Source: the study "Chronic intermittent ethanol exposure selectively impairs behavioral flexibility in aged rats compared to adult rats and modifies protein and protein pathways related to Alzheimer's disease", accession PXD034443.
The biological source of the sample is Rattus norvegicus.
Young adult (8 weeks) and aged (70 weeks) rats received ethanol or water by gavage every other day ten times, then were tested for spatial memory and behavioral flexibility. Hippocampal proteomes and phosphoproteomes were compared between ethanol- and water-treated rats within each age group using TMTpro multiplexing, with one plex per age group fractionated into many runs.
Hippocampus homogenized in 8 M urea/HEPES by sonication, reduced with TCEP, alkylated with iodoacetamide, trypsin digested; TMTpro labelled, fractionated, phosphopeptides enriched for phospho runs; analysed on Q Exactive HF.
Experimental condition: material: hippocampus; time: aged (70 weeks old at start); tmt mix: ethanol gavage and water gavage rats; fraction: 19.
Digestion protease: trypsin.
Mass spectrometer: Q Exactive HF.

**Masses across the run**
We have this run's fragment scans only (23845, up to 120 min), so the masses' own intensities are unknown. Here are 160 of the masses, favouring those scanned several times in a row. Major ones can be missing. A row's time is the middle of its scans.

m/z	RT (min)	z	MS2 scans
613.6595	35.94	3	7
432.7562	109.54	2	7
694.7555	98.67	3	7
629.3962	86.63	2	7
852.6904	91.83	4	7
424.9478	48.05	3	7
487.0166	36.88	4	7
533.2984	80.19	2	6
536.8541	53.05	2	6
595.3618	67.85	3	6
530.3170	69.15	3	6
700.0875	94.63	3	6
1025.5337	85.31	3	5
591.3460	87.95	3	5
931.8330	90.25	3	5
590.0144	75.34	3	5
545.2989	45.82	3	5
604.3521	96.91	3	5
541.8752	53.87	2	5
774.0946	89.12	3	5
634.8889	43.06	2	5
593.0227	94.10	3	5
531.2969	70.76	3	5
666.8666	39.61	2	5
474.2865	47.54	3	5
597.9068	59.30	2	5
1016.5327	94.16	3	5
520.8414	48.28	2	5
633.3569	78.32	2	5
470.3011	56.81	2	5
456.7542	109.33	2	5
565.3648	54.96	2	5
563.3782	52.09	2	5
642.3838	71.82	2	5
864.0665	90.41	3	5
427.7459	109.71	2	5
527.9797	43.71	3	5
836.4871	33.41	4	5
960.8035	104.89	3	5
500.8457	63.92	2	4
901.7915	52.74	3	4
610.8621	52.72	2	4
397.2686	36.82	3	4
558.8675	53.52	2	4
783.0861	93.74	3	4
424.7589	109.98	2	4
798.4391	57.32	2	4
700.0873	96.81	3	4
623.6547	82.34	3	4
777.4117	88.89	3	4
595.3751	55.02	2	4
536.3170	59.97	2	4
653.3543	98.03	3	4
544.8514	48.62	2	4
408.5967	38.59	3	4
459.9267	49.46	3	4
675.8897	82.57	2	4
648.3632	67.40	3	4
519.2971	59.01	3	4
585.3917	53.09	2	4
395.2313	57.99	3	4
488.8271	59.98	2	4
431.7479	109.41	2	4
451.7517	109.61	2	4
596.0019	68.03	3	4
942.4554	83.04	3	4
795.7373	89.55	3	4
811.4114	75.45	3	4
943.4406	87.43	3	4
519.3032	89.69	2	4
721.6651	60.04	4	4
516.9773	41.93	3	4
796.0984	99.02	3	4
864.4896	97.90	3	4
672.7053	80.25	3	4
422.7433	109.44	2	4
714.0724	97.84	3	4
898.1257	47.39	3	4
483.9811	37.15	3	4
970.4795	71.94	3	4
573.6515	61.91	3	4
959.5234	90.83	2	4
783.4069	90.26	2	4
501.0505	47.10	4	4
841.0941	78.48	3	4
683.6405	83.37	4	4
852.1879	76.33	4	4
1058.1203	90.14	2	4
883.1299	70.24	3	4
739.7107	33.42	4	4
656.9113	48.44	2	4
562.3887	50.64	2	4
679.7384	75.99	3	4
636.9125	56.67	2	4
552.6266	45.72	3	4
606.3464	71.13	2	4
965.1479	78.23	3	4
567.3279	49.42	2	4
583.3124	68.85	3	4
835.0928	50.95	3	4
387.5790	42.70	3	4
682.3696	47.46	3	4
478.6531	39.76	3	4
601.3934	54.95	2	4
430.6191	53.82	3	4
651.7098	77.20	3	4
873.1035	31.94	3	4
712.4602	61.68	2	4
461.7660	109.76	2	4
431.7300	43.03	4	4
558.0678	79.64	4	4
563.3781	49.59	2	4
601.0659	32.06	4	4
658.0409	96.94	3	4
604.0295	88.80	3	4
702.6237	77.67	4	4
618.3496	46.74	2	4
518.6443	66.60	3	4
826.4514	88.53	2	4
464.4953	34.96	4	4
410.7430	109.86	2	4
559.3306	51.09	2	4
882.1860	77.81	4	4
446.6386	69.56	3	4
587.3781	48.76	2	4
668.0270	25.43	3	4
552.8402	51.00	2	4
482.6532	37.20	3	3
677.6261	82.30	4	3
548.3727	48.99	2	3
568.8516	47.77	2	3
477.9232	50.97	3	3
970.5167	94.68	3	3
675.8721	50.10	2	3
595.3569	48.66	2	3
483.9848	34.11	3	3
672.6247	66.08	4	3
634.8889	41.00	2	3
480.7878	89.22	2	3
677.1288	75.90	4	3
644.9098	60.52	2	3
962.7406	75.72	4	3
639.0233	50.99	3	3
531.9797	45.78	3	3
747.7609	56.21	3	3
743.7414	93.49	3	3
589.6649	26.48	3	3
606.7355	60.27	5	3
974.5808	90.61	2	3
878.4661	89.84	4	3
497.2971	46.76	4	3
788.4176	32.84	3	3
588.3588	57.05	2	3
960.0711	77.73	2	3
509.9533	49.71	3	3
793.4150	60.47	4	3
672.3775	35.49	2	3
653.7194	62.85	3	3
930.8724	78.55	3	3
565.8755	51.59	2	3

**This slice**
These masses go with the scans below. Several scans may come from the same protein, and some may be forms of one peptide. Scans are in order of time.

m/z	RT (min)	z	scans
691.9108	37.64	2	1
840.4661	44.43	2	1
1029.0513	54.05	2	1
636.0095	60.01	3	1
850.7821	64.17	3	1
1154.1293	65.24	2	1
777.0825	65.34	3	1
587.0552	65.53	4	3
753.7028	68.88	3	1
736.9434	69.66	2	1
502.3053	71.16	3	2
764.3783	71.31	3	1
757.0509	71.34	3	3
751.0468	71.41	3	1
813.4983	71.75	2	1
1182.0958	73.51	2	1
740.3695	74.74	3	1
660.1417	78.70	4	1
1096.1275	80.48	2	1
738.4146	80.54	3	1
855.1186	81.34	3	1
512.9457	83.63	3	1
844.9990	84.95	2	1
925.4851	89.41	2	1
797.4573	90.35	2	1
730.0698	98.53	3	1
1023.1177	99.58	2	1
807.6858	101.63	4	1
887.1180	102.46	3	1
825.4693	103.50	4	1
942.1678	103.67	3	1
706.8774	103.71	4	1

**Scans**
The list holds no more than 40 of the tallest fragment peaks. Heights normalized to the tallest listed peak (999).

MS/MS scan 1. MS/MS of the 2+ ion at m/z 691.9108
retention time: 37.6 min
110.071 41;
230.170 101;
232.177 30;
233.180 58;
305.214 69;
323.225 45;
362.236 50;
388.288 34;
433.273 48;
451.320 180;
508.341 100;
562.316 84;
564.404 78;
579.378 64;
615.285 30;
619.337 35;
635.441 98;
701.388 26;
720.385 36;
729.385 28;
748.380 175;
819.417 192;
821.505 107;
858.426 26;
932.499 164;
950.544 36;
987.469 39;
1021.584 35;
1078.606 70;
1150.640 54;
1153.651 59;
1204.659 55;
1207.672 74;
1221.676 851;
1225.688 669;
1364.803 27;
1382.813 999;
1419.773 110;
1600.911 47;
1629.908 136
Matched peaks:
  451.320 y1 +K[TMTpro]
  564.404 y2 +L
  821.505 y4 +EQ
  950.544 y5 +E
  1021.584 y6 +A
  362.236 b1 +[TMTpro]-G
  433.273 b2 +A
  562.316 b3 +E
  819.417 b5 +EQ
  932.499 b6 +L
  1382.813 prec
  305.214 intact tag
Leading candidate: [TMTpro]-GAEEQLK[TMTpro] (confident)
Source protein: Periplakin (Ppl, A6K4P2)

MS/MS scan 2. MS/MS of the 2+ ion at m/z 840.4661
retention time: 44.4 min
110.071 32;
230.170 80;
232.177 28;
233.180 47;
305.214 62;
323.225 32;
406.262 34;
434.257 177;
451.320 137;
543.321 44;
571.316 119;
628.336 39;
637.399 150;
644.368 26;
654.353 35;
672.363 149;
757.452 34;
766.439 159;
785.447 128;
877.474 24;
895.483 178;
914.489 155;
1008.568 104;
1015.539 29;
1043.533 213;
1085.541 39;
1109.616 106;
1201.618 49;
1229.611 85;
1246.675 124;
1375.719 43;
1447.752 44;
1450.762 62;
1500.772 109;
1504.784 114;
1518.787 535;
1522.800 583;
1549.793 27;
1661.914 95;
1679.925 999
Matched peaks:
  451.320 y1 +K[TMTpro]
  637.399 y2 +W
  766.439 y3 +E
  895.483 y4 +E
  1008.568 y5 +I
  1109.616 y6 +T
  1246.675 y7 +H
  434.257 b1 +[TMTpro]-E
  571.316 b2 +H
  672.363 b3 +T
  785.447 b4 +I
  914.489 b5 +E
  1043.533 b6 +E
  1229.611 b7 +W
  877.474 y4-18
  654.353 b3-18
  406.262 a1
  543.321 a2
  644.368 a3
  757.452 a4
  1015.539 a6
  1201.618 a7
  1679.925 prec
  110.071 imm. H
  305.214 intact tag
Leading candidate: [TMTpro]-EHTIEEWK[TMTpro] (confident)
Source protein: Mitogen-activated protein kinase 10 (Mapk10, P49187) (or a close relative)

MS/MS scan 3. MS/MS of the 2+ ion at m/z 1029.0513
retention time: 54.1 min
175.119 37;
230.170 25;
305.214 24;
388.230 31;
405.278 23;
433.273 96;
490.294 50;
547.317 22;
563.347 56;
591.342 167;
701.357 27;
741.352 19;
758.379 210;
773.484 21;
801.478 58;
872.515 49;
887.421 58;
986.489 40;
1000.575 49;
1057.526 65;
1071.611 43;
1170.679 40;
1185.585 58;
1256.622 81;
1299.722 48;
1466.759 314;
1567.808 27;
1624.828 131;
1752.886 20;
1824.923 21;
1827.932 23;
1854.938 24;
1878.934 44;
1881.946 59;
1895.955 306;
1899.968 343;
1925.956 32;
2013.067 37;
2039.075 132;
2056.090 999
Matched peaks:
  175.119 y1 +R
  388.230 y3 +NV
  701.357 y6 +PSE
  758.379 y7 +G
  887.421 y8 +E
  986.489 y9 +V
  1057.526 y10 +A
  1185.585 y11 +Q
  1256.622 y12 +A
  1466.759 y14 +PL
  1567.808 y15 +T
  1624.828 y16 +G
  433.273 b1 +[TMTpro]-Q
  490.294 b2 +G
  591.342 b3 +T
  801.478 b5 +PL
  872.515 b6 +A
  1000.575 b7 +Q
  1071.611 b8 +A
  1170.679 b9 +V
  1299.722 b10 +E
  741.352 y7-17
  405.278 a1
  563.347 a3
  773.484 a5
  305.214 intact tag
Leading candidate: [TMTpro]-QGTPLAQAVEGPSENVR (confident)
Source protein: Cytochrome b-c1 complex subunit 1, mitochondrial (Uqcrc1, Q68FY0)

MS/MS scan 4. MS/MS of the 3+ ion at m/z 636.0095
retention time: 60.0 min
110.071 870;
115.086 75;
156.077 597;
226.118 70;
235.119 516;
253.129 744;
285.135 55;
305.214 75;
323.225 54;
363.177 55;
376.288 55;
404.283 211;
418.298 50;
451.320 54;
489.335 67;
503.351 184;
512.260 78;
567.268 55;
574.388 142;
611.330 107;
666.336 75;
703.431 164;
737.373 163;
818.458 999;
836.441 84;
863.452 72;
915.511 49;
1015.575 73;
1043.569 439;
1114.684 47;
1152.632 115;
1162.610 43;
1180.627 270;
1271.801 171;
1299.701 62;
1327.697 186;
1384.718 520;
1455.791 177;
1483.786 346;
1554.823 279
Matched peaks:
  156.077 y1 +H
  253.129 y2 +P
  863.452 y8
  404.283 b1 +[TMTpro]-V
  503.351 b2 +V
  574.388 b3 +A
  703.431 b4 +E
  818.458 b5 +D
  915.511 b6 +P
  1043.569 b7 +Q
  1180.627 b8 +H
  1327.697 b9 +F
  1384.718 b10 +G
  1483.786 b11 +V
  1554.823 b12 +A
  235.119 y2-18
  1162.610 b8-18
  376.288 a1
  1015.575 a7
  1152.632 a8
  1299.701 a9
  1455.791 a11
  226.118 internal PQ
  285.135 internal HF
  363.177 internal PQH
  567.268 internal PQHFG
  666.336 internal PQHFGV
  110.071 imm. H
  305.214 intact tag
Leading candidate: [TMTpro]-VVAEDPQHFGVAVPH (confident)
Source protein: MAGUK p55 subfamily member 3 (Mpp3, O88954)

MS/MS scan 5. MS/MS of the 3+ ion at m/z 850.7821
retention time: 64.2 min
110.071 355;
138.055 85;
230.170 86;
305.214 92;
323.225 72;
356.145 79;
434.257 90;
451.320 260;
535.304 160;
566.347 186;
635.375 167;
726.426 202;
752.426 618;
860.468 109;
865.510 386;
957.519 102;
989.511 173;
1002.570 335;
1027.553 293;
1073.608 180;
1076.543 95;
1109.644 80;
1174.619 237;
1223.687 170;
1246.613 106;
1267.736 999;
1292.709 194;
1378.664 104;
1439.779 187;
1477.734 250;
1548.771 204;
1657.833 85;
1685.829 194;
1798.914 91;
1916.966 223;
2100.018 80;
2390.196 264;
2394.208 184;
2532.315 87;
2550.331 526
Matched peaks:
  451.320 y1 +K[TMTpro]
  566.347 y2 +D
  752.426 y3 +W
  865.510 y4 +L
  1002.570 y5 +H
  1073.608 y6 +A
  1916.966 y14
  434.257 b1 +[TMTpro]-E
  535.304 b2 +T
  860.468 b5 +VPE
  989.511 b6 +E
  1076.543 b7 +S
  1378.664 b10 +TSN
  1477.734 b11 +V
  1548.771 b12 +A
  1685.829 b13 +H
  1798.914 b14 +L
  2100.018 b16 +WD
  1246.613 b9-18
  1657.833 a13
  2550.331 prec
  356.145 internal PEE
  110.071 imm. H
  305.214 intact tag
Leading candidate: [TMTpro]-ETVPEESTSNVAHLWDK[TMTpro] (confident)
Source protein: Vacuolar protein sorting 13 homolog A (Vps13a, A0A8I5ZVN0)

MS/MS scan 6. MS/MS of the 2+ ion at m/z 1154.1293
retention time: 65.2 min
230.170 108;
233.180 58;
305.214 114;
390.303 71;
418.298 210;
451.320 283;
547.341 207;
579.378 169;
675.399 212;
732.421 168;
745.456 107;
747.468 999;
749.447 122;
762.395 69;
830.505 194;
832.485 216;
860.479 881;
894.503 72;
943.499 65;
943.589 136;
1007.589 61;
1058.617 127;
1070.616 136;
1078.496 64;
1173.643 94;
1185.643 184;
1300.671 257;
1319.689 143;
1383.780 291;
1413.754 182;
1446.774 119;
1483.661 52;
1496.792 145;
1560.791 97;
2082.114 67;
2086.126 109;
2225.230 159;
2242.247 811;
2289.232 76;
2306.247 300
Matched peaks:
  451.320 y1 +K[TMTpro]
  579.378 y2 +Q
  747.468 y4 +PA
  894.503 y5 +M[Oxidation]
  1007.589 y6 +L
  418.298 b1 +[TMTpro]-L
  547.341 b2 +E
  675.399 b3 +Q
  732.421 b4 +G
  860.479 b5 +Q
  1070.616 b7 +PI
  1185.643 b8 +D
  1300.671 b9 +D
  1413.754 b10 +L
  1560.791 b11 +M[Oxidation]
  830.505 y5-64
  943.589 y6-64
  1058.617 y7-64
  1173.643 y8-64
  1383.780 y10-64
  1496.792 b11-64
  390.303 a1
  832.485 a5
  305.214 intact tag
Leading candidate: [TMTpro]-LEQGQPIDDLM[Oxidation]PAQK[TMTpro] (confident)
Source protein: Creatine kinase B-type (Ckb, P07335)

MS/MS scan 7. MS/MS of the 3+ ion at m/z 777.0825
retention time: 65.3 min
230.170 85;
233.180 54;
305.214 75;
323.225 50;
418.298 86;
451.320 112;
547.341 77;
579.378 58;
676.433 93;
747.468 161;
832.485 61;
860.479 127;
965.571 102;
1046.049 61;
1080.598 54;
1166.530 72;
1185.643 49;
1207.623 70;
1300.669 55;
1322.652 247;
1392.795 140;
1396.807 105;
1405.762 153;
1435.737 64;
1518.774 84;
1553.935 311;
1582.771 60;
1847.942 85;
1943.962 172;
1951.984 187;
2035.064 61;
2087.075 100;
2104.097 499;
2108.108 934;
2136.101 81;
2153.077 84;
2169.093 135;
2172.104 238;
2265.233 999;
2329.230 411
Relative to scan 6, the neutral mass is about 21.98 Da heavier. Recurring here: scan 6's b1, b2, b5, b8, y1, y2 and y4. Moved by the same mass: that scan's b9 to 1322.652, b10 to 1435.737, b11 to 1582.771.
Matched peaks:
  451.320 y1 +K[TMTpro]
  579.378 y2 +Q
  747.468 y4 +PA
  418.298 b1 +[TMTpro]-L
  547.341 b2 +E
  860.479 b5 +QGQ
  1185.643 b8 +PID
  1322.652 b9 +D[Cation:Na]
  1435.737 b10 +L
  1582.771 b11 +M[Oxidation]
  1080.598 y7-64
  1405.762 y10-64
  1847.942 y14-64
  1518.774 b11-64
  832.485 a5
  2329.230 prec
  305.214 intact tag
Leading candidate: [TMTpro]-LEQGQPIDDLM[Oxidation]PAQK[TMTpro] plus a sodium ion in place of a proton (+21.982 Da), site not determined (fairly confident)
Source protein: Creatine kinase B-type (Ckb, P07335)

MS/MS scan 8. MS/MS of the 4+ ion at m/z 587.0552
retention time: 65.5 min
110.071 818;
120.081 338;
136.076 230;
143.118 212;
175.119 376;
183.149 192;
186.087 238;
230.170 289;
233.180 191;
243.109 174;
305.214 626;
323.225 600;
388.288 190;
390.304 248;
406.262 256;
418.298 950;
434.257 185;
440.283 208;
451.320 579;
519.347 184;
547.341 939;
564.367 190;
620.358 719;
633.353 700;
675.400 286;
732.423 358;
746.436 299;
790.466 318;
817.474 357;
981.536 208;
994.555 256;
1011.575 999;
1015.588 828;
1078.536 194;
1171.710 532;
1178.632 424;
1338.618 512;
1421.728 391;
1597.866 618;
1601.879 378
Matched peaks:
  451.320 y1 +K[TMTpro]
  418.298 b1 +[TMTpro]-L
  547.341 b2 +E
  675.400 b3 +Q
  732.423 b4 +G
  1338.618 b9
  1421.728 y10-64
  390.304 a1
  519.347 a2
  305.214 intact tag
Leading candidate: [TMTpro]-LEQGQPIDDLM[Oxidation]PAQK[TMTpro] with a calcium ion in place of two protons (+37.947 Da); the site is not settled (doubtful) or [TMTpro]-LEQGQPIDDLMP[Oxidation]AQK[TMTpro] plus a calcium ion in place of two protons (+37.947 Da), site not determined (doubtful)
The site of the modification is ambiguous.
Source protein: Creatine kinase B-type (Ckb, P07335), if the peptide is right

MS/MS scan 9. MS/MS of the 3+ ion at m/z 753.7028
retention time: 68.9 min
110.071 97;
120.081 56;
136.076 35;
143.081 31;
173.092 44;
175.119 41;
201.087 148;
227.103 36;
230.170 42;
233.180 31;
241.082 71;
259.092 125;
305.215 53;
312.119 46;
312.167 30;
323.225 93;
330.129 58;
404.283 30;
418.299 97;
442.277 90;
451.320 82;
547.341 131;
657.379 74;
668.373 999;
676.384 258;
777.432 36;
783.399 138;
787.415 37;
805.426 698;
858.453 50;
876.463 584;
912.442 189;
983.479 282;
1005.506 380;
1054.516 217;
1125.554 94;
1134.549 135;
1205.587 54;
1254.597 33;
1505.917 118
Matched peaks:
  175.119 y1 +R
  442.277 y4 +IGP
  668.373 y6 +PE
  783.399 y7 +D
  912.442 y8 +E
  983.479 y9 +A
  1054.516 y10 +A
  1125.554 y11 +A
  1254.597 y12 +E
  418.299 b1 +[TMTpro]-L
  547.341 b2 +E
  676.384 b3 +E
  805.426 b4 +E
  876.463 b5 +A
  1005.506 b6 +E
  1134.549 b7 +E
  1205.587 b8 +A
  312.167 y3-17
  787.415 b4-18
  858.453 b5-18
  777.432 a4
  143.081 internal AA
  173.092 internal EA-28
  201.087 internal EA
  227.103 internal PE
  241.082 internal EE-18
  259.092 internal EE
  312.119 internal EEA-18
  330.129 internal EEA
  305.215 intact tag
Leading candidate: [TMTpro]-LEEEAEEAAAEDPEIGPR (confident)
Source protein: ArfGAP with GTPase domain, ankyrin repeat and PH domain 1 (Agap1, A0A8I6AWZ3)

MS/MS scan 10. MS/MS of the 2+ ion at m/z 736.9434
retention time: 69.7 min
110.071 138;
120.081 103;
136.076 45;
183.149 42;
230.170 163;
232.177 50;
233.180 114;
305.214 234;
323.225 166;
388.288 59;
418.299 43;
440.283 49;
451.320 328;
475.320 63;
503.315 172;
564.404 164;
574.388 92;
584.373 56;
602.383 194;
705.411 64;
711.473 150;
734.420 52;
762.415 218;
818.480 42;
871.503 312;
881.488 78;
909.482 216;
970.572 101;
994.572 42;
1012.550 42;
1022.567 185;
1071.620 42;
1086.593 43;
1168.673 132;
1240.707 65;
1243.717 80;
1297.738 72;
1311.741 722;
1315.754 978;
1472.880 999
Matched peaks:
  451.320 y1 +K[TMTpro]
  564.404 y2 +L
  711.473 y3 +F
  871.503 y4 +C[Carbamidomethyl]
  970.572 y5 +V
  1071.620 y6 +T
  503.315 b2 +[TMTpro]-PT
  602.383 b3 +V
  762.415 b4 +C[Carbamidomethyl]
  909.482 b5 +F
  1022.567 b6 +L
  584.373 b3-18
  475.320 a2
  574.388 a3
  734.420 a4
  881.488 a5
  994.572 a6
  1472.880 prec
  120.081 imm. F
  305.214 intact tag
Leading candidate: [TMTpro]-PTVC[Carbamidomethyl]FLK[TMTpro] (confident)
Source protein: Vitamin D-binding protein (Gc, P04276)

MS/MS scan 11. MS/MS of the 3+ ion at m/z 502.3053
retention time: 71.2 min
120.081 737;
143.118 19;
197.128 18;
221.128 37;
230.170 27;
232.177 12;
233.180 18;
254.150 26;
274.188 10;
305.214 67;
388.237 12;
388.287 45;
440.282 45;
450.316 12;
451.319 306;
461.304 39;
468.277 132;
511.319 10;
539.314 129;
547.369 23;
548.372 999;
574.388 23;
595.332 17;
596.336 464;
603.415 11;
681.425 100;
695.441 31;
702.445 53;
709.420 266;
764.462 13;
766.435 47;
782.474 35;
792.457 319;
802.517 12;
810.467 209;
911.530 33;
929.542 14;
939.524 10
Matched peaks:
  451.319 y1 +K[TMTpro]
  548.372 y2 +P
  695.441 y3 +F
  468.277 b1 +[TMTpro]-Y
  539.314 b2 +A
  596.336 b3 +G
  709.420 b4 +L
  810.467 b5 +T
  792.457 b5-18
  939.524 b6-18
  440.282 a1
  511.319 a2
  681.425 a4
  782.474 a5
  120.081 imm. F
  305.214 intact tag
Leading candidate: [TMTpro]-YAGLTFPK[TMTpro] (confident)
Source protein: Mitogen-activated protein kinase 10 (Mapk10, P49187)

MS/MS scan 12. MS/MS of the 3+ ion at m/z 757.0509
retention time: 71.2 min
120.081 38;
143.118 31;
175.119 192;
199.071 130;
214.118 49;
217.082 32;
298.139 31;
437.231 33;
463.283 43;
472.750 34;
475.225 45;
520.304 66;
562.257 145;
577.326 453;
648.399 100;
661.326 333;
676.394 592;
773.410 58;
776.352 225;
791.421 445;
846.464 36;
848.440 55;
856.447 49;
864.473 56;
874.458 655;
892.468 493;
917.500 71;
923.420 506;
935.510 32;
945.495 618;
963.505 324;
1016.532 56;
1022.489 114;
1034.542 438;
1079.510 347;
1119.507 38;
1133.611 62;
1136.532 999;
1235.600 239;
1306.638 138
Matched peaks:
  175.119 y1 +R
  475.225 y4 +NAD
  562.257 y5 +S
  661.326 y6 +V
  776.352 y7 +D
  923.420 y8 +F
  1022.489 y9 +V
  1079.510 y10 +G
  1136.532 y11 +G
  1235.600 y12 +V
  1306.638 y13 +A
  463.283 b2 +[TMTpro]-GT
  520.304 b3 +G
  577.326 b4 +G
  676.394 b5 +V
  791.421 b6 +D
  892.468 b7 +T
  963.505 b8 +A
  1034.542 b9 +A
  1133.611 b10 +V
  1119.507 y11-17
  773.410 b6-18
  874.458 b7-18
  945.495 b8-18
  1016.532 b9-18
  648.399 a5
  864.473 a7
  935.510 a8
  199.071 internal DT-18
  214.118 internal GGV
  217.082 internal DT
  120.081 imm. F
Leading candidate: [TMTpro]-GTGGVDTAAVGGVFDVSNADR (confident)
Source protein: Creatine kinase B-type (Ckb, P07335)

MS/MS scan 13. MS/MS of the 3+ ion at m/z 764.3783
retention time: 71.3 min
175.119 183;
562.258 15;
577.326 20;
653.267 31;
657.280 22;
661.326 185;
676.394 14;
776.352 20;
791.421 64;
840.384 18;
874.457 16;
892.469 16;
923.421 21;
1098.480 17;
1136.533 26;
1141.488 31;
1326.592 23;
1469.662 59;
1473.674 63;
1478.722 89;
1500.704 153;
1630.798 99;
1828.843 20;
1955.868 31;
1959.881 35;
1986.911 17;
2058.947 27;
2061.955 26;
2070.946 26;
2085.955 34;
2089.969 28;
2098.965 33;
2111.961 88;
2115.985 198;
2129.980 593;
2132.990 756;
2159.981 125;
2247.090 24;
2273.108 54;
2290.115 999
Matched peaks: -
Leading candidate: none found

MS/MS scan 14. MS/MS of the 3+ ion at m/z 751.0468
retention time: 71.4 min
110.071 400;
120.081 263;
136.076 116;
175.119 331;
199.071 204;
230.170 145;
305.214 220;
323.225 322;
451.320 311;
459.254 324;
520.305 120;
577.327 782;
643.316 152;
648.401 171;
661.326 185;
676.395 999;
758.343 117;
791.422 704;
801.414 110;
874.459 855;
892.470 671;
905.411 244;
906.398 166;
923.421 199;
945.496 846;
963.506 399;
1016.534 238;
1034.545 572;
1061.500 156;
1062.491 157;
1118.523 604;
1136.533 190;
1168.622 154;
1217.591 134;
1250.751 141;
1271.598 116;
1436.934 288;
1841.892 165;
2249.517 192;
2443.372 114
Matched peaks: -
Leading candidate: unidentified

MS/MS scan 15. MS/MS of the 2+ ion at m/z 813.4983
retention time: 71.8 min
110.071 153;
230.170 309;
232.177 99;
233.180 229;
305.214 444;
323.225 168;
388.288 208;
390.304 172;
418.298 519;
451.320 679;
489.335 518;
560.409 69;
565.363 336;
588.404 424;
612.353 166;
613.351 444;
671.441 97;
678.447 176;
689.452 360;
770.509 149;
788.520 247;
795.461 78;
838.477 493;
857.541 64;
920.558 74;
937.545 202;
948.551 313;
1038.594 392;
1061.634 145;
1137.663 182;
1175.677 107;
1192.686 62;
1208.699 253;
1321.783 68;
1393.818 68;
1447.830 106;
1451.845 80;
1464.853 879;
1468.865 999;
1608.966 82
Matched peaks:
  451.320 y1 +K[TMTpro]
  565.363 y2 +N
  678.447 y3 +I
  838.477 y4 +C[Carbamidomethyl]
  937.545 y5 +V
  1038.594 y6 +T
  1137.663 y7 +V
  1208.699 y8 +A
  418.298 b1 +[TMTpro]-L
  489.335 b2 +A
  588.404 b3 +V
  689.452 b4 +T
  788.520 b5 +V
  948.551 b6 +C[Carbamidomethyl]
  1061.634 b7 +I
  1175.677 b8 +N
  671.441 b4-18
  770.509 b5-18
  390.304 a1
  560.409 a3
  920.558 a6
  305.214 intact tag
Leading candidate: [TMTpro]-LAVTVC[Carbamidomethyl]INK[TMTpro] (confident)
Source protein: 116 kDa U5 small nuclear ribonucleoprotein component (Eftud2, F1LM66)

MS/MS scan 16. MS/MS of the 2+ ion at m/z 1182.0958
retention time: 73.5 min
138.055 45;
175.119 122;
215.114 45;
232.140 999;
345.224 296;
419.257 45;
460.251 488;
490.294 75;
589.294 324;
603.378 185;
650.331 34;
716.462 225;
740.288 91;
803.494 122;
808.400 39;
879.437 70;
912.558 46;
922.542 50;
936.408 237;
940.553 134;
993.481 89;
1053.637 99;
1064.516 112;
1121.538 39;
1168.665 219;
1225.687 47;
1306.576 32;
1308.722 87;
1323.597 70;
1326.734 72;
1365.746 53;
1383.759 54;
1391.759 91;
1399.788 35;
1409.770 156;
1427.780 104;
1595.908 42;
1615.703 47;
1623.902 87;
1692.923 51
Matched peaks:
  175.119 y1 +R
  232.140 y2 +G
  345.224 y3 +I
  460.251 y4 +D
  589.294 y5 +E
  740.288 y6 +C[Trioxidation]
  936.408 y8 +PV
  419.257 b1 +[TMTpro]-N
  490.294 b2 +A
  603.378 b3 +L
  716.462 b4 +I
  803.494 b5 +S
  940.553 b6 +H
  1053.637 b7 +L
  1168.665 b8 +D
  1225.687 b9 +G
  1326.734 b10 +T
  1427.780 b11 +T
  1623.902 b13 +PV
  215.114 y2-17
  922.542 b6-18
  1308.722 b10-18
  1409.770 b11-18
  879.437 b14-17^2
  912.558 a6
  1399.788 a11
  1595.908 a13
Leading candidate: [TMTpro]-NALISHLDGTTPVC[Trioxidation]EDIGR (fairly confident)
Source protein: Cytochrome b-c1 complex subunit 1, mitochondrial (Uqcrc1, Q68FY0)

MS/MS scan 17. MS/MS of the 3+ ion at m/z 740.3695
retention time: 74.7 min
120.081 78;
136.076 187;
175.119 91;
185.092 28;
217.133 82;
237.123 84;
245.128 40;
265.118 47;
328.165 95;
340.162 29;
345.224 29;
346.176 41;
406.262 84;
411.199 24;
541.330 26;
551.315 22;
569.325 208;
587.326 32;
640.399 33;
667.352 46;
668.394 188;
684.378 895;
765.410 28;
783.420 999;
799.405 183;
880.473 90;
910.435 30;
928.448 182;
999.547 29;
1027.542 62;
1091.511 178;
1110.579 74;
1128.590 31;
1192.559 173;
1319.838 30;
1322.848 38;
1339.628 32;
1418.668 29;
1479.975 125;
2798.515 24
Matched peaks:
  175.119 y1 +R
  345.224 y3 +AV
  587.326 y5 +NQ
  684.378 y6 +P
  799.405 y7 +D
  928.448 y8 +E
  1091.511 y9 +Y
  1192.559 y10 +T
  1339.628 y11 +F
  406.262 b1 +[TMTpro]-T
  569.325 b2 +Y
  668.394 b3 +V
  783.420 b4 +D
  880.473 b5 +P
  1027.542 b6 +F
  1128.590 b7 +T
  667.352 y6-17
  910.435 y8-18
  1418.668 y12-18
  551.315 b2-18
  765.410 b4-18
  1110.579 b7-18
  541.330 a2
  640.399 a3
  999.547 a6
  217.133 internal PF-28
  237.123 internal TY-28
  245.128 internal PF
  265.118 internal TY
  328.165 internal PFT-18
  340.162 internal PNQ
  346.176 internal PFT
  411.199 internal PNQA
  120.081 imm. F
  136.076 imm. Y
Leading candidate: [TMTpro]-TYVDPFTYEDPNQAVR (confident)
Source protein: receptor protein-tyrosine kinase (Epha4, D3ZZK3)

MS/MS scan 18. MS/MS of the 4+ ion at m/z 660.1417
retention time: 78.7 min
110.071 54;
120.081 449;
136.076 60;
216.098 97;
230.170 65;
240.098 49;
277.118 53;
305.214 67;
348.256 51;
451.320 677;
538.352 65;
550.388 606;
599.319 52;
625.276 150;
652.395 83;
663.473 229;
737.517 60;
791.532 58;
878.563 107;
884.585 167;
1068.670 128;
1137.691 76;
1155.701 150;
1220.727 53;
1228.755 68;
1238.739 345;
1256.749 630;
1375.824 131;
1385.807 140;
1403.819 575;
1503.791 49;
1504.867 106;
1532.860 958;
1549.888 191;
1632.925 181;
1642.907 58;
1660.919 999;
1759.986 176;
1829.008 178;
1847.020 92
Matched peaks:
  451.320 y1 +K[TMTpro]
  550.388 y2 +V
  663.473 y3 +L
  791.532 y4 +Q
  878.563 y5 +S
  737.517 b1 +[TMTpro]-K[TMTpro]
  884.585 b2 +F
  1068.670 b4 +PS
  1155.701 b5 +S
  1256.749 b6 +T
  1403.819 b7 +F
  1532.860 b8 +E
  1660.919 b9 +Q
  1759.986 b10 +V
  1847.020 b11 +S
  1137.691 b5-18
  1238.739 b6-18
  1385.807 b7-18
  1642.907 b9-18
  1829.008 b11-18
  1228.755 a6
  1375.824 a7
  1504.867 a8
  1632.925 a9
  216.098 internal SQ
  277.118 internal FE
  120.081 imm. F
  305.214 intact tag
Leading candidate: [TMTpro]-K[TMTpro]FPSSTFEQVSQLVK[TMTpro] (confident)
Source protein: Vitamin D-binding protein (Gc, P04276)

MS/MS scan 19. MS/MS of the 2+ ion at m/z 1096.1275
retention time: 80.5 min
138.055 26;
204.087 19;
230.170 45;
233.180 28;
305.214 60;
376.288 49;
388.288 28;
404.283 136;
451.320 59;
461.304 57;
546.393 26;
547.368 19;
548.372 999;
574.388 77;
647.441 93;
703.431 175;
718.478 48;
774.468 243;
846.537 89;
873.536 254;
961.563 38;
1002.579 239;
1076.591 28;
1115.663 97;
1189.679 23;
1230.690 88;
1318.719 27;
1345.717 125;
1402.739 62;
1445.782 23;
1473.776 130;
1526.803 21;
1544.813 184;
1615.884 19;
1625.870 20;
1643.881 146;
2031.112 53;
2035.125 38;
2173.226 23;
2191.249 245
Matched peaks:
  451.320 y1 +K[TMTpro]
  548.372 y2 +P
  647.441 y3 +V
  718.478 y4 +A
  846.537 y6 +GA
  961.563 y7 +D
  1076.591 y8 +D
  1189.679 y9 +L
  1318.719 y10 +E
  404.283 b1 +[TMTpro]-V
  461.304 b2 +G
  574.388 b3 +L
  703.431 b4 +E
  774.468 b5 +A
  873.536 b6 +V
  1002.579 b7 +E
  1115.663 b8 +L
  1230.690 b9 +D
  1345.717 b10 +D
  1402.739 b11 +G
  1473.776 b12 +A
  1544.813 b13 +A
  1643.881 b14 +V
  1526.803 b13-18
  1625.870 b14-18
  376.288 a1
  546.393 a3
  1445.782 a12
  1615.884 a14
  2191.249 prec
  305.214 intact tag
Leading candidate: [TMTpro]-VGLEAVELDDGAAVPK[TMTpro] (confident)
Source protein: Synaptic vesicle 2-related protein (Svop, Q9Z2I7)

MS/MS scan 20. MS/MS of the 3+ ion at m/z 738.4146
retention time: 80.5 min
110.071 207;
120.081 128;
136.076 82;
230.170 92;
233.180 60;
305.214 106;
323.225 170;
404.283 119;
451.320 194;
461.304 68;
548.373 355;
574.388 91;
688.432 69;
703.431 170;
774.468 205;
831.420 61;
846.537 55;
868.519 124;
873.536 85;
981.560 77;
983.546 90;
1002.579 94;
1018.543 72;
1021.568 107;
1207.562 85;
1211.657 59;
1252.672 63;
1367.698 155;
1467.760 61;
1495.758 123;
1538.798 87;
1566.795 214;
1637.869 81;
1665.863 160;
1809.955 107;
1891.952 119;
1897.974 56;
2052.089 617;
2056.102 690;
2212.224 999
Compared with scan 19, the neutral mass is about 21.98 Da heavier. The peaks in common include that scan's b3, b4, b5, b6, b7, y1, y2 and y6. Moved by the same mass: that scan's b10 to 1367.698, b12 to 1495.758, b13 to 1566.795, b14 to 1665.863, y7 to 983.546.
Matched peaks:
  451.320 y1 +K[TMTpro]
  548.373 y2 +P
  846.537 y6
  983.546 y7 +D[Cation:Na]
  1211.657 y9 +LD
  1809.955 y15
  404.283 b1 +[TMTpro]-V
  461.304 b2 +G
  574.388 b3 +L
  703.431 b4 +E
  774.468 b5 +A
  873.536 b6 +V
  1002.579 b7 +E
  1367.698 b10 +LDD[Cation:Na]
  1495.758 b12 +GA
  1566.795 b13 +A
  1665.863 b14 +V
  1467.760 a12
  1538.798 a13
  1637.869 a14
  305.214 intact tag
Leading candidate: [TMTpro]-VGLEAVELDDGAAVPK[TMTpro] with a sodium ion in place of a proton (+21.982 Da) (unlocalised) (fairly confident)
Source protein: Synaptic vesicle 2-related protein (Svop, Q9Z2I7)

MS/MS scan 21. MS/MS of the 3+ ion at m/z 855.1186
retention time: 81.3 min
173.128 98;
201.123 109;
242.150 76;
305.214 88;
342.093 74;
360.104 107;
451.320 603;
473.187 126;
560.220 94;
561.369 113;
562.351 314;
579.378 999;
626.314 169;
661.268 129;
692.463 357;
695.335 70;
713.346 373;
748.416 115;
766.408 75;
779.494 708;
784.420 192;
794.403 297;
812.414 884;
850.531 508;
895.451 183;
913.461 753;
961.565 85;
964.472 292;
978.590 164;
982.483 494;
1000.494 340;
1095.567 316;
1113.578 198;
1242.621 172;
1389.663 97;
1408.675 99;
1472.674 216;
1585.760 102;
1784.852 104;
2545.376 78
Matched peaks:
  451.320 y1 +K[TMTpro]
  579.378 y2 +Q
  692.463 y3 +I
  779.494 y4 +S
  850.531 y5 +A
  978.590 y6 +Q
  626.314 b3 +[TMTpro]-SSM[Oxidation]
  713.346 b4 +S
  812.414 b5 +V
  913.461 b6 +T
  1000.494 b7 +S
  1113.578 b8 +L
  1242.621 b9 +E
  1472.674 b11 +DD
  1585.760 b12 +L
  1784.852 b14 +QA
  561.369 y2-18
  562.351 y2-17
  961.565 y6-17
  695.335 b4-18
  748.416 b5-64
  794.403 b5-18
  895.451 b6-18
  982.483 b7-18
  1095.567 b8-18
  1408.675 b11-64
  784.420 a5
  173.128 internal VT-28
  201.123 internal VT
  242.150 internal LQ
  342.093 internal EDD-18
  360.104 internal EDD
  473.187 internal LEDD
  305.214 intact tag
Leading candidate: [TMTpro]-SSM[Oxidation]SVTSLEDDLQASIQK[TMTpro] (confident)
Source protein: Sideroflexin-1 (Sfxn1, Q63965)

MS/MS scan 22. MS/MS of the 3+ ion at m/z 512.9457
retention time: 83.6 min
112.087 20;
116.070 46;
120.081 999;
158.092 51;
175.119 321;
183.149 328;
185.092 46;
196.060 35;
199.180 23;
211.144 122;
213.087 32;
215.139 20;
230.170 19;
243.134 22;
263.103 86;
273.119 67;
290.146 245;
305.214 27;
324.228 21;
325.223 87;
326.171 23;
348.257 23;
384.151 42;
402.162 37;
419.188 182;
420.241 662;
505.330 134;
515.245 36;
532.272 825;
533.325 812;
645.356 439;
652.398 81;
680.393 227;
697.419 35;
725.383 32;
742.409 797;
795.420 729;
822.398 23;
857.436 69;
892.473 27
Matched peaks:
  175.119 y1 +R
  290.146 y2 +D
  419.188 y3 +E
  532.272 y4 +I
  645.356 y5 +I
  742.409 y6 +P
  857.436 y7 +D
  420.241 b1 +[TMTpro]-D
  533.325 b2 +L
  680.393 b3 +F
  795.420 b4 +D
  892.473 b5 +P
  158.092 y1-17
  273.119 y2-17
  402.162 y3-17
  515.245 y4-17
  725.383 y6-17
  505.330 a2
  652.398 a3
  183.149 internal PI-28
  185.092 internal DP-28
  211.144 internal PI
  213.087 internal DP
  215.139 internal IE-28
  243.134 internal IE
  263.103 internal FD
  324.228 internal PII
  326.171 internal DPI
  112.087 imm. R-17
  120.081 imm. F
  305.214 intact tag
Leading candidate: [TMTpro]-DLFDPIIEDR (confident)
Source protein: Creatine kinase B-type (Ckb, P07335)

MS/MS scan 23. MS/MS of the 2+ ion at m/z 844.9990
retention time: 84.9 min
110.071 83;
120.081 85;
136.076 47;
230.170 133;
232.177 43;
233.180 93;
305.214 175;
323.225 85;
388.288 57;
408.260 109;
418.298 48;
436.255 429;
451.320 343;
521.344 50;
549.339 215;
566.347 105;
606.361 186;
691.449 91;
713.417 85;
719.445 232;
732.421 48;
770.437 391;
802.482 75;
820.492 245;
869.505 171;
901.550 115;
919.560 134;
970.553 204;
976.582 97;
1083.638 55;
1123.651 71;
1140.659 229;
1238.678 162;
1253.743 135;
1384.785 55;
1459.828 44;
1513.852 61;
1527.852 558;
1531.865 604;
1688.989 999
Matched peaks:
  451.320 y1 +K[TMTpro]
  566.347 y2 +D
  713.417 y3 +F
  770.437 y4 +G
  869.505 y5 +V
  970.553 y6 +T
  1083.638 y7 +L
  1140.659 y8 +G
  1253.743 y9 +I
  436.255 b1 +[TMTpro]-M
  549.339 b2 +I
  606.361 b3 +G
  719.445 b4 +L
  820.492 b5 +T
  919.560 b6 +V
  976.582 b7 +G
  1123.651 b8 +F
  1238.678 b9 +D
  802.482 b5-18
  901.550 b6-18
  408.260 a1
  521.344 a2
  691.449 a4
  1688.989 prec
  120.081 imm. F
  305.214 intact tag
Leading candidate: [TMTpro]-MIGLTVGFDK[TMTpro] (confident)
Source protein: Vacuolar protein sorting 13 homolog A (Vps13a, A0A8I5ZVN0)

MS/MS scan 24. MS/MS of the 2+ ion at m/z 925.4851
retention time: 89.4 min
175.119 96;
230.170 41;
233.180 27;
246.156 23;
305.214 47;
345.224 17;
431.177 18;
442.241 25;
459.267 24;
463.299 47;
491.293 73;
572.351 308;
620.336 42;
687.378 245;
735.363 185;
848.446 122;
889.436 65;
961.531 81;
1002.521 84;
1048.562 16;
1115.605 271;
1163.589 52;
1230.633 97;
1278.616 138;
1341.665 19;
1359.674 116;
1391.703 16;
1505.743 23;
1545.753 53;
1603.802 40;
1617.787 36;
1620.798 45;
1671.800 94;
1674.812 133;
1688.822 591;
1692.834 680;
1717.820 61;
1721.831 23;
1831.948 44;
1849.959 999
Matched peaks:
  175.119 y1 +R
  246.156 y2 +A
  345.224 y3 +V
  459.267 y4 +N
  572.351 y5 +I
  687.378 y6 +D
  889.436 y8 +SD
  1002.521 y9 +L
  1115.605 y10 +I
  1230.633 y11 +D
  1359.674 y12 +E
  491.293 b1 +[TMTpro]-W
  620.336 b2 +E
  735.363 b3 +D
  848.446 b4 +I
  961.531 b5 +L
  1048.562 b6 +S
  1163.589 b7 +D
  1278.616 b8 +D
  1391.703 b9 +I
  1505.743 b10 +N
  442.241 y4-17
  1341.665 y12-18
  463.299 a1
  1849.959 prec
  431.177 internal LSDD
  305.214 intact tag
Leading candidate: [TMTpro]-WEDILSDDINVAR (confident)
Source protein: Cartilage acidic protein 1 (Crtac1, A0A096MJG4)

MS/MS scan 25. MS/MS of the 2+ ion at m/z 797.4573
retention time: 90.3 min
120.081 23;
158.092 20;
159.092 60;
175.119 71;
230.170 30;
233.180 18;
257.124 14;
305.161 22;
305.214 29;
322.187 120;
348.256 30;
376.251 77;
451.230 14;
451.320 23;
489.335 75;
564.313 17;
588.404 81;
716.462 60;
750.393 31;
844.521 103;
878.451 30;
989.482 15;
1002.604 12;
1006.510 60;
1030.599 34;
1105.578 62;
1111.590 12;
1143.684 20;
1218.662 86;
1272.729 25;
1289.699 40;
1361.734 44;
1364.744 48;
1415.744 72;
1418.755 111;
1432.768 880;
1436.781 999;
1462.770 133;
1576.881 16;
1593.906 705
Matched peaks:
  175.119 y1 +R
  322.187 y2 +F
  451.230 y3 +E
  564.313 y4 +L
  750.393 y5 +W
  878.451 y6 +Q
  1006.510 y7 +Q
  1105.578 y8 +V
  1218.662 y9 +L
  376.251 b1 +[TMTpro]-A
  489.335 b2 +L
  588.404 b3 +V
  716.462 b4 +Q
  844.521 b5 +Q
  1030.599 b6 +W
  1143.684 b7 +L
  1272.729 b8 +E
  158.092 y1-17
  305.161 y2-17
  989.482 y7-17
  348.256 a1
  1002.604 a6
  1593.906 prec
  120.081 imm. F
  159.092 imm. W
  305.214 intact tag
Leading candidate: [TMTpro]-ALVQQWLEFR (confident)
Source protein: Eukaryotic translation elongation factor 1 epsilon 1 (Eef1e1, A0A8I6A4G8)

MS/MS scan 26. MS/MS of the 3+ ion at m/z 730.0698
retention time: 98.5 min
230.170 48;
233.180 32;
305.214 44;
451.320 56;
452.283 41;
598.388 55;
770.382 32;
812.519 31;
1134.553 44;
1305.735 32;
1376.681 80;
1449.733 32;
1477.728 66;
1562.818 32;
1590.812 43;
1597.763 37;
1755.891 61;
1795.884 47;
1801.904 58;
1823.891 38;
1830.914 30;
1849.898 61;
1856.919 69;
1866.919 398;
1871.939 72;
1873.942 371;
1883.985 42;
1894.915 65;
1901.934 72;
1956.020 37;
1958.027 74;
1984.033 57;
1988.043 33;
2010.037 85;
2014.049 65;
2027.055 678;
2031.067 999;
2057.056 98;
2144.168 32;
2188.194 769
Matched peaks:
  451.320 y1 +K[TMTpro]
  598.388 y2 +F
  812.519 y4 +TL
  1305.735 y8
  452.283 b1 +[TMTpro]-F
  770.382 b4 +C[Carbamidomethyl]TG
  1376.681 b9
  1477.728 b10 +T
  1590.812 b11 +L
  1449.733 a10
  1562.818 a11
  2188.194 prec
  305.214 intact tag
Leading candidate: [TMTpro]-FC[Carbamidomethyl]TGLTQIETLFK[TMTpro], carrying a sodium ion in place of a proton (+21.982 Da) at an undetermined site (tentative)
Source protein: Creatine kinase B-type (Ckb, P07335), if the peptide is right

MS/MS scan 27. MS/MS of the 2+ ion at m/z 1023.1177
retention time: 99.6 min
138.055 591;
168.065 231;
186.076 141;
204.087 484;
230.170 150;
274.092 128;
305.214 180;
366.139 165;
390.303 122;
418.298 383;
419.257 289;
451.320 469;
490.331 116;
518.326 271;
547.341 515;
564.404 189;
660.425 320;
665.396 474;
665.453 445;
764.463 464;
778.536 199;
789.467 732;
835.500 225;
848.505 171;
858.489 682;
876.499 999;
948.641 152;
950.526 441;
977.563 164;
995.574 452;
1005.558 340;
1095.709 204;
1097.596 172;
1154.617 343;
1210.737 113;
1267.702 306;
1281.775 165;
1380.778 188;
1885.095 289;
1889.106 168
Matched peaks:
  451.320 y1 +K[TMTpro]
  564.404 y2 +I
  665.453 y3 +T
  778.536 y4 +I
  948.641 y6 +GL
  1095.709 y7 +F
  1210.737 y8 +D
  1281.775 y9 +A
  419.257 b1 +[TMTpro]-N
  518.326 b2 +V
  665.396 b3 +F
  764.463 b4 +V
  835.500 b5 +A
  950.526 b6 +D
  1097.596 b7 +F
  1154.617 b8 +G
  1267.702 b9 +L
  1380.778 b10 +I
  490.331 a2
  305.214 intact tag
Leading candidate: [TMTpro]-NVFVADFGLITIK[TMTpro] (confident)
Source protein: Vacuolar protein sorting 13 homolog A (Vps13a, A0A8I5ZVN0)

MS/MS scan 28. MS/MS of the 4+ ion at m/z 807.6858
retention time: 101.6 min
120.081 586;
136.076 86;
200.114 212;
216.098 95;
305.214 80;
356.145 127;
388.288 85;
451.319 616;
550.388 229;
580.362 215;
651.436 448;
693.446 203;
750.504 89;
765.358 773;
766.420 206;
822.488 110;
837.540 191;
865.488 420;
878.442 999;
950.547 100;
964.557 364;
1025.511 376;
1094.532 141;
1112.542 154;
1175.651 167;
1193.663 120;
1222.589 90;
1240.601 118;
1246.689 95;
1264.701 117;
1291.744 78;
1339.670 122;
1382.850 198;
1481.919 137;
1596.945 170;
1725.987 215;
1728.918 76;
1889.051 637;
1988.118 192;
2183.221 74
Matched peaks:
  451.319 y1 +K[TMTpro]
  580.362 y2 +E
  693.446 y3 +L
  822.488 y4 +E
  950.547 y5 +Q
  1382.850 y6 +K[TMTpro]
  1481.919 y7 +V
  1596.945 y8 +D
  1725.987 y9 +E
  1889.051 y10 +Y
  1988.118 y11 +V
  1175.651 y14^2 +FSQ
  765.358 b4
  878.442 b5 +L
  1025.511 b6 +F
  1112.542 b7 +S
  1240.601 b8 +Q
  1339.670 b9 +V
  1094.532 b7-18
  1222.589 b8-18
  216.098 internal SQ
  120.081 imm. F
  136.076 imm. Y
  305.214 intact tag
Leading candidate: [TMTpro]-SEEDLFSQVYEDVK[TMTpro]QELEK[TMTpro] (confident)
Source protein: Nicotinamide riboside kinase 1 (Nmrk1, Q6AY91)

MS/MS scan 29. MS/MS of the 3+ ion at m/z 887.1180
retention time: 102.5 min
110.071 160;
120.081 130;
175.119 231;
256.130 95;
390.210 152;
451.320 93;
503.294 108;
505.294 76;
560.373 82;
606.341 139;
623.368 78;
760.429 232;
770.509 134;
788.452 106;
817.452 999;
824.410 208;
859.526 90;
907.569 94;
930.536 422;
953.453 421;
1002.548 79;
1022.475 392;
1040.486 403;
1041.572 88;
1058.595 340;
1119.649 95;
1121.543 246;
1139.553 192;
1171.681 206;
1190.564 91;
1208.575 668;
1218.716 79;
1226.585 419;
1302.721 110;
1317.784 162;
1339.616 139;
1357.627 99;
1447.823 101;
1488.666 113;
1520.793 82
Matched peaks:
  175.119 y1 +R
  390.210 y4 +GSA
  503.294 y5 +I
  760.429 y8 +GTV
  817.452 y9 +G
  930.536 y10 +L
  1058.595 y11 +Q
  1171.681 y12 +L
  1302.721 y13 +M
  505.294 b2 +[TMTpro]-EA
  606.341 b3 +T
  1357.627 b9
  1488.666 b10 +M
  1041.572 y11-17
  1339.616 b9-18
Leading candidate: [TMTpro]-EATW[Oxidation]ESVSM[Oxidation]MLQLGGTVIGSAR (tentative) or [TMTpro]-EATWESVSM[Oxidation]M[Oxidation]LQLGGTVIGSAR (tentative)
The site of the modification is ambiguous.
Source protein: ATP-dependent 6-phosphofructokinase, muscle type (Pfkm, P47858)

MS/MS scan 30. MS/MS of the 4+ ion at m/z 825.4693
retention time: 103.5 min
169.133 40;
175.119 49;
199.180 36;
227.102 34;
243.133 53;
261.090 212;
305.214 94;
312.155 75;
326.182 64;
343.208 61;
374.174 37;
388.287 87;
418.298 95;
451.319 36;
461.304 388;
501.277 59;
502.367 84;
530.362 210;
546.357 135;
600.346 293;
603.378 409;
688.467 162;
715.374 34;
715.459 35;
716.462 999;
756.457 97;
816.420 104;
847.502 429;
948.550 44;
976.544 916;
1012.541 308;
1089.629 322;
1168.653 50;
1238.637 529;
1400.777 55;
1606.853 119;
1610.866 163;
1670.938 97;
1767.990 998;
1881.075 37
Matched peaks:
  175.119 y1 +R
  343.208 y3 +PA
  501.277 y5 +SA
  600.346 y6 +V
  715.374 y7 +D
  816.420 y8 +T
  1012.541 y10 +PV
  1238.637 y12 +PE
  1670.938 y13 +K[TMTpro]
  1767.990 y14 +P
  1881.075 y15 +I
  418.298 b1 +[TMTpro]-L
  546.357 b2 +Q
  603.378 b3 +G
  716.462 b4 +I
  847.502 b5 +M
  976.544 b6 +E
  1089.629 b7 +L
  326.182 y3-17
  1400.777 b10-18
  688.467 a4
  948.550 a6
  227.102 internal PE
  243.133 internal EL
  261.090 internal ME
  374.174 internal IME
  502.367 internal PK[TMTpro]-28
  530.362 internal PK[TMTpro]
  756.457 internal PK[TMTpro]PE
  305.214 intact tag
Leading candidate: [TMTpro]-LQGIMELLESIPK[TMTpro]PEPVTDVSAPAR (confident)
Source protein: Vacuolar protein sorting 13 homolog A (Vps13a, A0A8I5ZVN0)

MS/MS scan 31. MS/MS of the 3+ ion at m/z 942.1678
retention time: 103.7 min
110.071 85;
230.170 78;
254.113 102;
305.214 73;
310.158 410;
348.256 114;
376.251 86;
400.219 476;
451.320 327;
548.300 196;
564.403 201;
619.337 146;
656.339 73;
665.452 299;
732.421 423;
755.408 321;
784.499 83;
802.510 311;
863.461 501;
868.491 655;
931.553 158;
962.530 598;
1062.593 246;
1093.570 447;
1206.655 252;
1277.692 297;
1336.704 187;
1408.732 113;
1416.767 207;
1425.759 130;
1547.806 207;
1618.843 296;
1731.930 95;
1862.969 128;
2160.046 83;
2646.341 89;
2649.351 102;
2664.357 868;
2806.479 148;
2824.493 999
Matched peaks:
  451.320 y1 +K[TMTpro]
  564.403 y2 +I
  665.452 y3 +T
  802.510 y4 +H
  931.553 y5 +E
  1062.593 y6 +M
  1416.767 y7 +K[Biotin]
  1547.806 y8 +M
  1618.843 y9 +A
  1731.930 y10 +I
  1862.969 y11 +M
  376.251 b1 +[TMTpro]-A
  548.300 b3 +GD
  619.337 b4 +A
  732.421 b5 +L
  863.461 b6 +M
  962.530 b7 +V
  1093.570 b8 +M
  1206.655 b9 +I
  1277.692 b10 +A
  1408.732 b11 +M
  2160.046 b15
  784.499 y4-18
  348.256 a1
  2824.493 prec
  110.071 imm. H
  305.214 intact tag
Leading candidate: [TMTpro]-AGDALMVMIAMK[Biotin]MEHTIK[TMTpro] (fairly confident)
Source protein: Methylcrotonoyl-CoA carboxylase subunit alpha, mitochondrial (Mccc1, Q5I0C3)

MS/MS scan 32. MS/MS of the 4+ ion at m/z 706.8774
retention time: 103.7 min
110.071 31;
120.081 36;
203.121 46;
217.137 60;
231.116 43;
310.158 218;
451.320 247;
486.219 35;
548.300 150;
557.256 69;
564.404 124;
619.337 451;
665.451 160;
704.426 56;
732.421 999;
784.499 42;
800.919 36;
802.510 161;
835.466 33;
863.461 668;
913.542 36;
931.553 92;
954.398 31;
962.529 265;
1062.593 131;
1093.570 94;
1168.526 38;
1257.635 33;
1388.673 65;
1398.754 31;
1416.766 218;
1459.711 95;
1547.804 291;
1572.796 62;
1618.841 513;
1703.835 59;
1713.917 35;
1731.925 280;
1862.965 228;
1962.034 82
Same neutral mass as scan 31, at another charge and at about the same time. The peaks in common include that scan's y4, y5, y6, y7, y8, y9, y10 and y11.
Matched peaks:
  451.320 y1 +K[TMTpro]
  564.404 y2 +I
  665.451 y3 +T
  802.510 y4 +H
  931.553 y5 +E
  1062.593 y6 +M
  1416.766 y7 +K[Biotin]
  1547.804 y8 +M
  1618.841 y9 +A
  1731.925 y10 +I
  1862.965 y11 +M
  1962.034 y12 +V
  548.300 b3 +[TMTpro]-AGD
  619.337 b4 +A
  732.421 b5 +L
  863.461 b6 +M
  962.529 b7 +V
  1093.570 b8 +M
  784.499 y4-18
  913.542 y5-18
  1398.754 y7-18
  800.919 y9-18^2
  1713.917 y10-18
  704.426 a5
  835.466 a6
  203.121 internal MV-28
  231.116 internal MV
  486.219 internal MK[Biotin]
  557.256 internal AMK[Biotin]
  110.071 imm. H
Leading candidate: [TMTpro]-AGDALMVMIAMK[Biotin]MEHTIK[TMTpro] (fairly confident)
Source protein: Methylcrotonoyl-CoA carboxylase subunit alpha, mitochondrial (Mccc1, Q5I0C3)

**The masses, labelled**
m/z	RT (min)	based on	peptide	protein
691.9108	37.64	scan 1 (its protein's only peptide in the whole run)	[TMTpro]-GAEEQLK[TMTpro]	Ppl (rests on one peptide)
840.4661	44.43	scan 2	[TMTpro]-EHTIEEWK[TMTpro]	Mapk10 (or a close relative)
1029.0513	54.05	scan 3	[TMTpro]-QGTPLAQAVEGPSENVR	Uqcrc1
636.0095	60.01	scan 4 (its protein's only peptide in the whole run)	[TMTpro]-VVAEDPQHFGVAVPH	Mpp3 (rests on one peptide)
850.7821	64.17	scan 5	[TMTpro]-ETVPEESTSNVAHLWDK[TMTpro]	Vps13a
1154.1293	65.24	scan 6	[TMTpro]-LEQGQPIDDLM[Oxidation]PAQK[TMTpro]	Ckb
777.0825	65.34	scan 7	[TMTpro]-LEQGQPIDDLM[Oxidation]PAQK[TMTpro] plus a sodium ion in place of a proton (+21.982 Da), site not determined	Ckb
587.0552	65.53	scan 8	[TMTpro]-LEQGQPIDDLM[Oxidation]PAQK[TMTpro] with a calcium ion in place of two protons (+37.947 Da); the site is not settled (only a guess)	Ckb, if the peptide is right
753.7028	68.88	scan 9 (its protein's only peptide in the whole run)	[TMTpro]-LEEEAEEAAAEDPEIGPR	Agap1 (rests on one peptide)
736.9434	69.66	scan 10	[TMTpro]-PTVC[Carbamidomethyl]FLK[TMTpro]	Gc
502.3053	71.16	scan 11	[TMTpro]-YAGLTFPK[TMTpro]	Mapk10
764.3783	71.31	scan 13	not assigned	-
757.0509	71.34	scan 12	[TMTpro]-GTGGVDTAAVGGVFDVSNADR	Ckb
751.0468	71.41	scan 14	not assigned	-
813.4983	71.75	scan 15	[TMTpro]-LAVTVC[Carbamidomethyl]INK[TMTpro]	Eftud2
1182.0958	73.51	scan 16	[TMTpro]-NALISHLDGTTPVC[Trioxidation]EDIGR	Uqcrc1
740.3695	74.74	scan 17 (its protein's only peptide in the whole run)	[TMTpro]-TYVDPFTYEDPNQAVR	Epha4 (rests on one peptide)
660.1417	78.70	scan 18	[TMTpro]-K[TMTpro]FPSSTFEQVSQLVK[TMTpro]	Gc
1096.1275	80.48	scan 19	[TMTpro]-VGLEAVELDDGAAVPK[TMTpro]	Svop
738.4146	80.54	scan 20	[TMTpro]-VGLEAVELDDGAAVPK[TMTpro] plus a sodium ion in place of a proton (+21.982 Da), site not determined	Svop
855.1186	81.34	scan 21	[TMTpro]-SSM[Oxidation]SVTSLEDDLQASIQK[TMTpro]	Sfxn1
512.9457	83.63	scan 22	[TMTpro]-DLFDPIIEDR	Ckb
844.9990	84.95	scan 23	[TMTpro]-MIGLTVGFDK[TMTpro]	Vps13a
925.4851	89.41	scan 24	[TMTpro]-WEDILSDDINVAR	Crtac1
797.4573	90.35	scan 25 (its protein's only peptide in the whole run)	[TMTpro]-ALVQQWLEFR	Eef1e1 (rests on one peptide)
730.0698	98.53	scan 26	[TMTpro]-FC[Carbamidomethyl]TGLTQIETLFK[TMTpro], carrying a sodium ion in place of a proton (+21.982 Da) at an undetermined site (only a guess)	Ckb, if the peptide is right
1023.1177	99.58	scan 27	[TMTpro]-NVFVADFGLITIK[TMTpro]	Vps13a
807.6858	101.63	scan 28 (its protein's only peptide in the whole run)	[TMTpro]-SEEDLFSQVYEDVK[TMTpro]QELEK[TMTpro]	Nmrk1 (rests on one peptide)
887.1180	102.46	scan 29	[TMTpro]-EATW[Oxidation]ESVSM[Oxidation]MLQLGGTVIGSAR (site uncertain)	Pfkm
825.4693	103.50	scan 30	[TMTpro]-LQGIMELLESIPK[TMTpro]PEPVTDVSAPAR	Vps13a
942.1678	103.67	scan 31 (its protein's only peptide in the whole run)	[TMTpro]-AGDALMVMIAMK[Biotin]MEHTIK[TMTpro]	Mccc1 (rests on one peptide)
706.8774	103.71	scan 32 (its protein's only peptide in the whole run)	[TMTpro]-AGDALMVMIAMK[Biotin]MEHTIK[TMTpro]	Mccc1 (rests on one peptide)

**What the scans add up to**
- Scans 2 and 11: 2 peptides of Mitogen-activated protein kinase 10 (Mapk10, P49187). These scans cover residues 304-311 and 384-391 of its 464 residues. 1 of the peptides could also come from a close relative.
- Scans 3 and 16: 2 peptides of Cytochrome b-c1 complex subunit 1, mitochondrial (Uqcrc1, Q68FY0). These scans cover residues 193-209 and 397-415 of its 480 residues.
- Scans 5, 23, 27 and 30: 4 peptides of Vacuolar protein sorting 13 homolog A (Vps13a, A0A8I5ZVN0). These scans cover residues 780-804, 1224-1236, 1466-1475 and 1666-1682 of its 3456 residues.
- Scans 6, 7, 12 and 22: 3 peptides of Creatine kinase B-type (Ckb, P07335). These scans cover residues 87-96, 321-341 and 367-381 of its 381 residues. Scans 8 and 26 may belong here too.
- Scans 10 and 18: 2 peptides of Vitamin D-binding protein (Gc, P04276). These scans cover residues 51-65 and 195-201 of its 476 residues.